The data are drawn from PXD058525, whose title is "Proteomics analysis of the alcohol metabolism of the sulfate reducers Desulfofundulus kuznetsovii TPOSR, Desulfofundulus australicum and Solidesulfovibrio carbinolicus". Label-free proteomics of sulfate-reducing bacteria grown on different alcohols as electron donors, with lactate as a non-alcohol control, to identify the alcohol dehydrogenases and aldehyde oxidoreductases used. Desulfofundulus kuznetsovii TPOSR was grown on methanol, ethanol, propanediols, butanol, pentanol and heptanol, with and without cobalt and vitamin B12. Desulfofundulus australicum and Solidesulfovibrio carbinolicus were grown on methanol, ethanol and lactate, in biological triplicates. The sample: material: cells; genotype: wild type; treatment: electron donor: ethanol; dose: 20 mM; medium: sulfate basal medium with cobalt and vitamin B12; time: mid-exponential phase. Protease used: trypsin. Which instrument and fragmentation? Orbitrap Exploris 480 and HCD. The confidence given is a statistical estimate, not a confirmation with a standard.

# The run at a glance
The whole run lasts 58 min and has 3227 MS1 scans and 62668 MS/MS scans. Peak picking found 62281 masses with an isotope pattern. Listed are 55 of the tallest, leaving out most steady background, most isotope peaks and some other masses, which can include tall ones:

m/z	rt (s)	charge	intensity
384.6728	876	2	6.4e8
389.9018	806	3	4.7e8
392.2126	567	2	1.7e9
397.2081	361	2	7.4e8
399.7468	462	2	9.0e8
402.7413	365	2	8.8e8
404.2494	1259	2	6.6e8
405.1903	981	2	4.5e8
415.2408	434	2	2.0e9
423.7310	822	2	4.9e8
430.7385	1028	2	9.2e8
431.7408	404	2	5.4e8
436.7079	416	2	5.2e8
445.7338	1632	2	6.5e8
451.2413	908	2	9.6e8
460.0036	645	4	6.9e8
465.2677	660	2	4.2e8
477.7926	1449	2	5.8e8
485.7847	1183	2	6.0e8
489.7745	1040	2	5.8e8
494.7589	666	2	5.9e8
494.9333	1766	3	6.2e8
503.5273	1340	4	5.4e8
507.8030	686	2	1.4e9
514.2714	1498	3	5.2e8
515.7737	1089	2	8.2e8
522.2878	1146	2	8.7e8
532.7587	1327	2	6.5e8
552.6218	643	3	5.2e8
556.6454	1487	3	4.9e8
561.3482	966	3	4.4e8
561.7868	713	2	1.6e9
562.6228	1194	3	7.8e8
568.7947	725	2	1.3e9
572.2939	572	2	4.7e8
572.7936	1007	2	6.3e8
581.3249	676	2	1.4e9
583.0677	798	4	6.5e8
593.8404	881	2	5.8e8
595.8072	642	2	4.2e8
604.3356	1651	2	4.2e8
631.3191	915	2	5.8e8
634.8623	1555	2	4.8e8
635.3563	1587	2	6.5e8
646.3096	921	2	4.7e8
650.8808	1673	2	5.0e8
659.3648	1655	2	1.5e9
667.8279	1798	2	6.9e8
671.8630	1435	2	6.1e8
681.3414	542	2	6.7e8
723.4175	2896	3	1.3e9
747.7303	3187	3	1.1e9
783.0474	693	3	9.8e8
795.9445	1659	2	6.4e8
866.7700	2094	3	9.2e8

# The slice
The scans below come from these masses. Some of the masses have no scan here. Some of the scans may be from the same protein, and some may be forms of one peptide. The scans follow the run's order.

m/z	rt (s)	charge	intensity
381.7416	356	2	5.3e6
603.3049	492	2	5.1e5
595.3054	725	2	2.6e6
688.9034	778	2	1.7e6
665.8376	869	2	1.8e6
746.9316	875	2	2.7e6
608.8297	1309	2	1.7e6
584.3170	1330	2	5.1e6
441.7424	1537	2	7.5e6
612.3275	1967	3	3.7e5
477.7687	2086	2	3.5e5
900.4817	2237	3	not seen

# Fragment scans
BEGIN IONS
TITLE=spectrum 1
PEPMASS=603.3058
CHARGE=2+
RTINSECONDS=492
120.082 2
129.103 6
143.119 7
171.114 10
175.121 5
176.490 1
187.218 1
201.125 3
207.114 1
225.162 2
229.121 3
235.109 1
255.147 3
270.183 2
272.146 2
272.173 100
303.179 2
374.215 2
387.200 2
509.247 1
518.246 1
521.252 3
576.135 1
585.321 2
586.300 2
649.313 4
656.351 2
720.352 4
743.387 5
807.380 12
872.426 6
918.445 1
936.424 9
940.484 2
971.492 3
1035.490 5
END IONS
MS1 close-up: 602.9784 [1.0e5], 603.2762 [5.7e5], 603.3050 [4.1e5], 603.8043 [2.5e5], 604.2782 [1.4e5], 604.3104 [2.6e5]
Fragment annotation:
* 143.119 = a2+
* 171.114 = b2+
* 175.121 = y1+
* 270.183 = b3+
* 303.179 = y3+
* 374.215 = y4+
* 509.247 = y10-H2O++
* 518.246 = y10++
* 521.252 = y5+
* 649.313 = y6+
* 656.351 = y7-CH4SO+
* 720.352 = y7+
* 743.387 = y8-CH4SO+
* 807.380 = y8+
* 872.426 = y9-CH4SO+
* 936.424 = y9+
* 971.492 = y10-CH4SO+
* 1035.490 = y10+
Top candidate: AVVESAQM[Oxidation]AGAR
Confidence: 0.99
From: Cell shape-determining protein MreB (mreB, A0A4P6HJF6, Solidesulfovibrio carbinolicus)

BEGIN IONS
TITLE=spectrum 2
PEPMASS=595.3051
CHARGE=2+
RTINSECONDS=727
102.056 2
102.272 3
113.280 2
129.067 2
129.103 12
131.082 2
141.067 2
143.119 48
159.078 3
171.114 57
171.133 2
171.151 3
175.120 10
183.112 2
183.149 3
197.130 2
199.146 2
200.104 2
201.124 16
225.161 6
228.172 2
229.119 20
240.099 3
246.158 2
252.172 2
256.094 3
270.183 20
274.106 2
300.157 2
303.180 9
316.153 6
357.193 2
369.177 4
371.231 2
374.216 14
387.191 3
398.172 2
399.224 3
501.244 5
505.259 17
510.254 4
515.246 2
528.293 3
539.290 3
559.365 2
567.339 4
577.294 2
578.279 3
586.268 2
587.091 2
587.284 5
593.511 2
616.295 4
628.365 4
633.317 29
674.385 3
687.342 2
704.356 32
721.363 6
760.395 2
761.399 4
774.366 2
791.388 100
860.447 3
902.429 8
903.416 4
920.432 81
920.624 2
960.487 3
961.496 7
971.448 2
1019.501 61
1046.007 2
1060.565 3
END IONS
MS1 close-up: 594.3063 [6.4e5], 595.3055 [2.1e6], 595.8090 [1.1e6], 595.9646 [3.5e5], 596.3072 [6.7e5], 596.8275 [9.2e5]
Relative to scan 1, this peptide measures about 16.00 Da lighter. Recurring here: that scan's b2+, b3+, y1+, y3+ and y4+. Moved by the same mass: that scan's y5+ to 505.259, y6+ to 633.317, y7+ to 704.356, y8+ to 791.388, y9+ to 920.432.
Fragment annotation:
* 102.056 = immonium E
* 129.067 = internal AG
* 131.082 = internal SA-CO
* 141.067 = internal SA-H2O
* 143.119 = a2+
* 159.078 = internal SA
* 171.114 = b2+
* 171.151 = internal VV-CO
* 175.120 = y1+
* 199.146 = internal VV
* 200.104 = internal AQ
* 201.124 = internal VE-CO
* 229.119 = internal VE
* 246.158 = y2+
* 252.172 = b3-H2O+
* 270.183 = b3+
* 303.180 = y3+
* 316.153 = internal VES
* 357.193 = y4-NH3+
* 371.231 = a4+
* 374.216 = y4+
* 387.191 = y8-H2O++
* 399.224 = b4+
* 501.244 = y10-H2O++
* 505.259 = y5+
* 510.254 = y10++
* 539.290 = b6-H2O+
* 616.295 = y6-NH3+
* 633.317 = y6+
* 704.356 = y7+
* 774.366 = y8-NH3+
* 791.388 = y8+
* 902.429 = y9-H2O+
* 920.432 = y9+
* 1019.501 = y10+
Top candidate: AVVESAQMAGAR
Confidence: 0.99
From: Cell shape-determining protein MreB (mreB, A0A4P6HJF6, Solidesulfovibrio carbinolicus)

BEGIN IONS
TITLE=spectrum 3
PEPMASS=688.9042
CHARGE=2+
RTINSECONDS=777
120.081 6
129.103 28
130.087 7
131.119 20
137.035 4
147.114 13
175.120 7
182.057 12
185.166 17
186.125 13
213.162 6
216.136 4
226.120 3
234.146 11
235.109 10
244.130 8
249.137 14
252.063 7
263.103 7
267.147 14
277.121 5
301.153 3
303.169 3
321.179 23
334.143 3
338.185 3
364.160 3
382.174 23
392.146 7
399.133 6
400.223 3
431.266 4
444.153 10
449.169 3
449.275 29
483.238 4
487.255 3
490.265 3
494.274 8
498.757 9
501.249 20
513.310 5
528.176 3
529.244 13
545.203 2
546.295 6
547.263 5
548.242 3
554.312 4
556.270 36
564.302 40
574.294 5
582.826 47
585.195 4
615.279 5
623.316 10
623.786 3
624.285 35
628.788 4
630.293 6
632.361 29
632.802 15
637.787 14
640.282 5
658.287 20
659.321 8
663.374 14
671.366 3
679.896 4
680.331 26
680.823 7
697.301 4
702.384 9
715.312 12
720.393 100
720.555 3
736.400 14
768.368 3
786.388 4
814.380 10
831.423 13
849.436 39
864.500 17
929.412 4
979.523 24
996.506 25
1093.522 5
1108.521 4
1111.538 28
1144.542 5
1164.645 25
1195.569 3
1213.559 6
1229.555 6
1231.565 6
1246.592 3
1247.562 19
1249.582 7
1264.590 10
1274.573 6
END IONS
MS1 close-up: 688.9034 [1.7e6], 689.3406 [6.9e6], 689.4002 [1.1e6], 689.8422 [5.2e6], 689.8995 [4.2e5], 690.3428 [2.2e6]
Fragment annotation:
* 175.120 = y1+
* 185.166 = a2+
* 213.162 = b2+
* 338.185 = y2+
* 490.265 = y8++
* 494.274 = y4+
* 513.310 = b5+
* 554.312 = y9++
* 582.826 = y10++
* 623.316 = y5+
* 632.361 = y11++
* 679.896 = precursor-H2O++
* 736.400 = y6+
* 864.500 = y7+
* 979.523 = y8+
* 1164.645 = y10+
Top candidate: IVGKDKLEGVYR
Confidence: 0.99
From: Extracellular endo-alpha-(1->5)-L-arabinanase C-terminal domain-containing protein (C3Y92_00285, A0A4V0YQB9, Solidesulfovibrio carbinolicus)

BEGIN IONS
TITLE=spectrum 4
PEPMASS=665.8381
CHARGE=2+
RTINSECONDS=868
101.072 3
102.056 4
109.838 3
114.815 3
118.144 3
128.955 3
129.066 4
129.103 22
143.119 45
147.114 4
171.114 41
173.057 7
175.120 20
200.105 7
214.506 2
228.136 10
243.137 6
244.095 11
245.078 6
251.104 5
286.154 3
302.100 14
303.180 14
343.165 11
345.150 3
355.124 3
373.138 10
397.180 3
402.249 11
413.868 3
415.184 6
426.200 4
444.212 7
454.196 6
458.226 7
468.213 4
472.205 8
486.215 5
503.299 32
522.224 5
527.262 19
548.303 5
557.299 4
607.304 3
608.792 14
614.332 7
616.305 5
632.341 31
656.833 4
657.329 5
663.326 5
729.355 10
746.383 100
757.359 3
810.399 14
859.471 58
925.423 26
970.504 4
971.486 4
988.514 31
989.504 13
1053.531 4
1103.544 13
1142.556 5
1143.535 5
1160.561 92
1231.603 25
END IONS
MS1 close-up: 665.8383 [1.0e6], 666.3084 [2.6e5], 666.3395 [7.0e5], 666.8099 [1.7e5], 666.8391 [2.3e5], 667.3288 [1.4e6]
Fragment annotation:
* 101.072 = immonium Q
* 102.056 = immonium E
* 129.066 = internal AG
* 143.119 = a2+
* 171.114 = b2+
* 173.057 = internal GD
* 175.120 = y1+
* 228.136 = b3+
* 243.137 = internal EL
* 244.095 = internal NE
* 245.078 = internal DE
* 286.154 = y2-NH3+
* 302.100 = internal GDE
* 303.180 = y2+
* 343.165 = b4+
* 373.138 = internal AGDE
* 402.249 = y3+
* 415.184 = internal GDEL
* 444.212 = a5+
* 454.196 = b5-H2O+
* 458.226 = internal LNET
* 472.205 = b5+
* 503.299 = y4+
* 607.304 = y11-H2O++
* 614.332 = y5-H2O+
* 616.305 = y11++
* 632.341 = y5+
* 656.833 = precursor-H2O++
* 657.329 = precursor-NH3++
* 729.355 = y6-NH3+
* 746.383 = y6+
* 859.471 = y7+
* 970.504 = y8-H2O+
* 971.486 = y8-NH3+
* 988.514 = y8+
* 1103.544 = y9+
* 1142.556 = y10-H2O+
* 1143.535 = y10-NH3+
* 1160.561 = y10+
* 1231.603 = y11+
Top candidate: VAGDELNETVQR
Confidence: 0.99
From: Cell shape-determining protein MreB (mreB, A0A4P6HJF6, Solidesulfovibrio carbinolicus)

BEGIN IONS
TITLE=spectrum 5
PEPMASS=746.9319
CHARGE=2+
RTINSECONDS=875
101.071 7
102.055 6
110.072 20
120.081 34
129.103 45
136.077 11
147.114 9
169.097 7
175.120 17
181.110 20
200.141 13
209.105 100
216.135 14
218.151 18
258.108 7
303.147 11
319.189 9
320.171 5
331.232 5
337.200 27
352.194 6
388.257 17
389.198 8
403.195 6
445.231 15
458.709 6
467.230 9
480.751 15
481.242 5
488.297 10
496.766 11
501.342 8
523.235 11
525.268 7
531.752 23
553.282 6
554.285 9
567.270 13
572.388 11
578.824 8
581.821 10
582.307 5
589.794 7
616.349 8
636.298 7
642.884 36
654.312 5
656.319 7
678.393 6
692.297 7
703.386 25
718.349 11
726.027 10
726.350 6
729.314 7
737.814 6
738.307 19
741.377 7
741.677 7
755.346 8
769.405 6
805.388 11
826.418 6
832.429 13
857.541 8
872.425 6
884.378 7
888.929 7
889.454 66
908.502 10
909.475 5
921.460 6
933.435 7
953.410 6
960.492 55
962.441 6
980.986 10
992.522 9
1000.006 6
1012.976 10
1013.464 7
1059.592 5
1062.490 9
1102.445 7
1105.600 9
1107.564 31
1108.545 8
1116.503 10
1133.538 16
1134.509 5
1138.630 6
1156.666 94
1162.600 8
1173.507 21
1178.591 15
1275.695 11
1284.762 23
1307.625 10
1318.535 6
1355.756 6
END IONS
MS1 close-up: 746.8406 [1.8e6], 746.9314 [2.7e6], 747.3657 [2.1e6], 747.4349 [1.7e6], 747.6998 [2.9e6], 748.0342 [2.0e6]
Fragment annotation:
* 110.072 = immonium H
* 129.103 = y1-H2O+
* 147.114 = y1+
* 181.110 = a2+
* 200.141 = y2-H2O+
* 209.105 = b2+
* 218.151 = y2+
* 319.189 = b3-H2O+
* 320.171 = b3-NH3+
* 331.232 = y3+
* 337.200 = b3+
* 388.257 = y4+
* 403.195 = b8-NH3++
* 496.766 = b10++
* 501.342 = y5+
* 572.388 = y6+
* 578.824 = y12++
* 581.821 = b12++
* 636.298 = b6+
* 642.884 = y13++
* 678.393 = y14++
* 805.388 = b8-NH3+
* 857.541 = y9+
* 992.522 = b10+
* 1059.592 = y11+
* 1105.600 = b11+
* 1138.630 = y12-H2O+
* 1156.666 = y12+
* 1162.600 = b12+
* 1275.695 = b13+
* 1284.762 = y13+
Top candidate: HAKPSDSVVAIGIAK
Confidence: 0.99
From: Extracellular endo-alpha-(1->5)-L-arabinanase C-terminal domain-containing protein (C3Y92_00285, A0A4V0YQB9, Solidesulfovibrio carbinolicus)
Probable co-eluting peptide: SKTM[Oxidation]NNLQEAFAGESQANRK [z=3] - b2+ 216.135, y4+ 488.297, y6+ 703.386, y7+ 832.429, y8+ 889.454, y9+ 960.492, b9+ 1062.490, y10+ 1107.564, b10+ 1133.538, y11+ 1178.591

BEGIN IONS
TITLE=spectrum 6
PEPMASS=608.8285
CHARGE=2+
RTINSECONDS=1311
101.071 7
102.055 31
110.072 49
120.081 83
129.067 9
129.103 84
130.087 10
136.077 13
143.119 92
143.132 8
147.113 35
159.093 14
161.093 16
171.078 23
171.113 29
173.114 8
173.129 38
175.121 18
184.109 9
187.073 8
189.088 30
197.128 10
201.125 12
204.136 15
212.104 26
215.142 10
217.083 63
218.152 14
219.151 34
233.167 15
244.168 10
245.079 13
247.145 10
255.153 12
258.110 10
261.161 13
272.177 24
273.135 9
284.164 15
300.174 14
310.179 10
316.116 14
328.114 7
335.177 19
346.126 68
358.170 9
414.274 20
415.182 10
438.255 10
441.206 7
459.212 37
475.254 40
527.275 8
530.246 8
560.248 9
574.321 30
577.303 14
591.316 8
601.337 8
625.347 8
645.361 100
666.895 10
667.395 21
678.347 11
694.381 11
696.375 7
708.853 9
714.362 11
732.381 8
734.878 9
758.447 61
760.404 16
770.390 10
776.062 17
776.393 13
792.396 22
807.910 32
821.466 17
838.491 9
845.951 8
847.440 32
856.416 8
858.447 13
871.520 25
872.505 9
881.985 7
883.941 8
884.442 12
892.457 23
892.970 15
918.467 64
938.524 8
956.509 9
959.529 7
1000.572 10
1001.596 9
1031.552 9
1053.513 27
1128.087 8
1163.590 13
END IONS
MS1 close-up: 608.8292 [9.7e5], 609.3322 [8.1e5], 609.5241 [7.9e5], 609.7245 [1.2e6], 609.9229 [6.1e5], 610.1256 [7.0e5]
Fragment annotation:
* 102.055 = immonium E
* 129.103 = y1-H2O+
* 130.087 = y1-NH3+
* 147.113 = y1+
* 189.088 = a2+
* 201.125 = y2-NH3+
* 217.083 = b2+
* 218.152 = y2+
* 258.110 = internal GAE
* 328.114 = b3-H2O+
* 346.126 = b3+
* 441.206 = b4-H2O+
* 459.212 = b4+
* 475.254 = y5+
* 574.321 = y6+
* 645.361 = y7+
* 758.447 = y8+
* 871.520 = y9+
* 1000.572 = y10+
Top candidate: TDELIAVGAEAK
Confidence: 0.99
From: Cell shape-determining protein MreB (mreB, A0A4P6HJF6, Solidesulfovibrio carbinolicus)

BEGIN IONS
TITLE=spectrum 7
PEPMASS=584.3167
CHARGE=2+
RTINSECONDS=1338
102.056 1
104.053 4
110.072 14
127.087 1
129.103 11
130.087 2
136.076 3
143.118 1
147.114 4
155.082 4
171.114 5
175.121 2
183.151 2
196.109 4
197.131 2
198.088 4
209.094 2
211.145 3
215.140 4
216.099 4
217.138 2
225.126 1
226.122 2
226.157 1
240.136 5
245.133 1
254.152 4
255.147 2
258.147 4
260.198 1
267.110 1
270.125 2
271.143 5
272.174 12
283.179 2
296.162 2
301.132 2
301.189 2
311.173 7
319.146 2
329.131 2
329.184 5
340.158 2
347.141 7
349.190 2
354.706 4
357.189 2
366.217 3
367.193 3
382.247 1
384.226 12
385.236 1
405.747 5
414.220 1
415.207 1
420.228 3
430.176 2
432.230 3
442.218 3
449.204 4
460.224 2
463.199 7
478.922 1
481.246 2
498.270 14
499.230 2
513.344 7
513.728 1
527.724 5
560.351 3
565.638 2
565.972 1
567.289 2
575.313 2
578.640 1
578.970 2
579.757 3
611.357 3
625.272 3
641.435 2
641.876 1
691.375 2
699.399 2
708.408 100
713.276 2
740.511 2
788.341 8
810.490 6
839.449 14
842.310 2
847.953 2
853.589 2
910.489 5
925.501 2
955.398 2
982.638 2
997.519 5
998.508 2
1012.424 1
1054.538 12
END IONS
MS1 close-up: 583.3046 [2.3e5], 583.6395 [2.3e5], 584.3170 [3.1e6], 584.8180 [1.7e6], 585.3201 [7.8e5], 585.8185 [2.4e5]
Fragment annotation:
* 102.056 = immonium E
* 104.053 = immonium M
* 143.118 = a2+
* 171.114 = b2+
* 175.121 = y1+
* 183.151 = internal PL-CO
* 198.088 = internal GSA-H2O
* 211.145 = internal PL
* 216.099 = internal GSA
* 240.136 = b3-H2O+
* 255.147 = y2-NH3+
* 258.147 = b3+
* 272.174 = y2+
* 301.189 = a4+
* 311.173 = b4-H2O+
* 329.184 = b4+
* 347.141 = internal GSAM
* 354.706 = y6++
* 420.228 = y7++
* 432.230 = a5+
* 442.218 = b5-H2O+
* 460.224 = b5+
* 481.246 = y4-NH3+
* 498.270 = y4+
* 575.313 = precursor-H2O++
* 611.357 = y5+
* 691.375 = y6-NH3+
* 708.408 = y6+
* 839.449 = y7+
* 910.489 = y8+
* 997.519 = y9+
* 1054.538 = y10+
Top candidate: IGSAMPLPEPR
Confidence: 0.99
From: Cell shape-determining protein MreB (mreB, A0A4P6HJF6, Solidesulfovibrio carbinolicus)

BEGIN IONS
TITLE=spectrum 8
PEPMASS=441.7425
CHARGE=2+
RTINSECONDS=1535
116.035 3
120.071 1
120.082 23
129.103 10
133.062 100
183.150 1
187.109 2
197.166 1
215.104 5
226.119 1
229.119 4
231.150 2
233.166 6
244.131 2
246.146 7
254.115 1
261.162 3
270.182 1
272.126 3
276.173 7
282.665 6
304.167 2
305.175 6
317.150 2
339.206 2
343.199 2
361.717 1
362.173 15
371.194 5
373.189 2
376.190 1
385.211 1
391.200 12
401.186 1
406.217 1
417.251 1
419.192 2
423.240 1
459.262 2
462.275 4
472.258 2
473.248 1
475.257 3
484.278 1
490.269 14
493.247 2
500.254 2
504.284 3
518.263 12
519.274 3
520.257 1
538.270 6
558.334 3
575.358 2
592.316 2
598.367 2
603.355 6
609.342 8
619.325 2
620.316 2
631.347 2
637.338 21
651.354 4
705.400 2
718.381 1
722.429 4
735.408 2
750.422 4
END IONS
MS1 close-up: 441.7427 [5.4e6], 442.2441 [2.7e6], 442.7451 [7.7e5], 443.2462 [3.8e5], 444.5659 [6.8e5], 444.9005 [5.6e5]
Fragment annotation:
* 116.035 = y1-NH3+
* 120.082 = immonium F
* 133.062 = y1+
* 187.109 = internal DV-CO
* 215.104 = internal DV
* 229.119 = y2-NH3+
* 233.166 = internal FI-CO
* 244.131 = internal KD
* 246.146 = y2+
* 261.162 = internal FI
* 276.173 = b2+
* 343.199 = internal KDV
* 362.173 = internal DVF
* 373.189 = b3-H2O+
* 376.190 = y3-NH3+
* 391.200 = b3+
* 462.275 = a4+
* 472.258 = b4-H2O+
* 473.248 = b4-NH3+
* 475.257 = y4-NH3+
* 490.269 = b4+
* 609.342 = a5+
* 619.325 = b5-H2O+
* 620.316 = b5-NH3+
* 637.338 = b5+
* 718.381 = y6-NH3+
* 722.429 = a6+
* 735.408 = y6+
* 750.422 = b6+
Top candidate: FKDVFIN
Confidence: 0.99
From: Cell shape-determining protein MreB (mreB, A0A4P6HJF6, Solidesulfovibrio carbinolicus)

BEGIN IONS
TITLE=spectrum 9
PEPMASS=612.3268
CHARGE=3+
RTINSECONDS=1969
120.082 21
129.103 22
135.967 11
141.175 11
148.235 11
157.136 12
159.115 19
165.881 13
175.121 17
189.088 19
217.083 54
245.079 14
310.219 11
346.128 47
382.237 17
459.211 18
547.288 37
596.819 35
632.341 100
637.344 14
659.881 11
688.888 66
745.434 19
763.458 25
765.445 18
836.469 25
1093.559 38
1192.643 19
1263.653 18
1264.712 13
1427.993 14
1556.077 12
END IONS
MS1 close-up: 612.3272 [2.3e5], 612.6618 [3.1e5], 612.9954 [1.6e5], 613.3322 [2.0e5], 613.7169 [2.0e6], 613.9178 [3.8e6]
Relative to scan 6, the neutral mass is about 618.32 Da heavier. Shared peaks include that scan's b2+, b3+ and b4+. Shifted by that mass: scan 6's y2+ to 836.469 (y7+ here), y5+ to 1093.559 (y10+ here), y6+ to 1192.643 (y11+ here).
Fragment annotation:
* 175.121 = y1+
* 189.088 = a2+
* 217.083 = b2+
* 245.079 = internal DE
* 346.128 = b3+
* 459.211 = b4+
* 547.288 = y10++
* 596.819 = y11++
* 632.341 = y12++
* 637.344 = y5+
* 688.888 = y13++
* 745.434 = y14++
* 836.469 = y7+
* 1093.559 = y10+
* 1192.643 = y11+
Top candidate: TDELIAVGAEAKEYLGR
Confidence: 0.99
From: Cell shape-determining protein MreB (mreB, A0A4P6HJF6, Solidesulfovibrio carbinolicus)

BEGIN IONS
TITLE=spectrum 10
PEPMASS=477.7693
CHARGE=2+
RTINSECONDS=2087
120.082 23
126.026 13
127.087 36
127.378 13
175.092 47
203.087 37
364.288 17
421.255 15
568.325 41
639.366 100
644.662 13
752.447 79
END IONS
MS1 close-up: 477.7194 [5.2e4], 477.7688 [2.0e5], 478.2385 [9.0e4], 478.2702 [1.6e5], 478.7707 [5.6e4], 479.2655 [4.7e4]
Fragment annotation:
* 120.082 = immonium F
* 175.092 = a2+
* 203.087 = b2+
* 421.255 = y3+
* 568.325 = y4+
* 639.366 = y5+
* 752.447 = y6+
Top candidate: AMIAFFVR
Confidence: 0.99
From: Cell shape-determining protein MreB (mreB, A0A4P6HJF6, Solidesulfovibrio carbinolicus)

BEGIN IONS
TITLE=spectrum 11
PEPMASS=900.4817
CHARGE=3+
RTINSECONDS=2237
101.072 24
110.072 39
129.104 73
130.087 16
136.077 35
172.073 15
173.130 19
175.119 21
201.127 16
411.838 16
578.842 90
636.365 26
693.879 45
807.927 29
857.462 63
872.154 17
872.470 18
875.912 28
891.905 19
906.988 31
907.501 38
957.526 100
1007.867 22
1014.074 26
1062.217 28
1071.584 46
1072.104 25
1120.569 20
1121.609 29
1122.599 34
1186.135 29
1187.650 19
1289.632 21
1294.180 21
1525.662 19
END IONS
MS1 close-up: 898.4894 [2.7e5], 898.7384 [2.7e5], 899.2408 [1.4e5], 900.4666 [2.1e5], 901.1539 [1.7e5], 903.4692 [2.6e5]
Fragment annotation:
* 101.072 = immonium Q
* 173.130 = a2+
* 175.119 = y1+
* 201.127 = b2+
* 578.842 = y11++
* 636.365 = y12++
* 693.879 = y13++
* 807.927 = y15++
* 857.462 = y16++
* 906.988 = y17++
* 957.526 = y18++
* 1014.074 = y19++
* 1121.609 = y21++
* 1186.135 = y22++
Top candidate: ISQETNLTVVLDDDPLTTVVRGTGR
Confidence: 0.99
From: Cell shape-determining protein MreB (mreB, A0A4P6HJF6, Solidesulfovibrio carbinolicus)

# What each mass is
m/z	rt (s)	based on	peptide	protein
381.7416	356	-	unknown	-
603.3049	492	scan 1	AVVESAQM[Oxidation]AGAR	mreB
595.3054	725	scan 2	AVVESAQMAGAR	mreB
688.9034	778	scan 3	IVGKDKLEGVYR	Extracellular endo-alpha-(1->5)-L-arabinanase C-terminal domain-containing protein (A0A4V0YQB9)
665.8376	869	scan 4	VAGDELNETVQR	mreB
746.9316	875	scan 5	HAKPSDSVVAIGIAK	Extracellular endo-alpha-(1->5)-L-arabinanase C-terminal domain-containing protein (A0A4V0YQB9)
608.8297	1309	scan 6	TDELIAVGAEAK	mreB
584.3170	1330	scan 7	IGSAMPLPEPR	mreB
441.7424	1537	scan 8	FKDVFIN	mreB
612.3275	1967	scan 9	TDELIAVGAEAKEYLGR	mreB
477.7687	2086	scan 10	AMIAFFVR	mreB
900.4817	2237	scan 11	ISQETNLTVVLDDDPLTTVVRGTGR	mreB

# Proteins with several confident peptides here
- Scans 1, 2, 4, 6, 7, 8, 9, 10 and 11: 8 peptides of Cell shape-determining protein MreB (mreB, A0A4P6HJF6, Solidesulfovibrio carbinolicus). These scans cover residues 46-62, 86-93, 121-132, 185-196, 218-228, 303-327 and 335-341 of its 341 residues.
- Scans 3 and 5: 2 peptides of Extracellular endo-alpha-(1->5)-L-arabinanase C-terminal domain-containing protein (C3Y92_00285, A0A4V0YQB9, Solidesulfovibrio carbinolicus). These scans cover residues 112-138 of its 141 residues.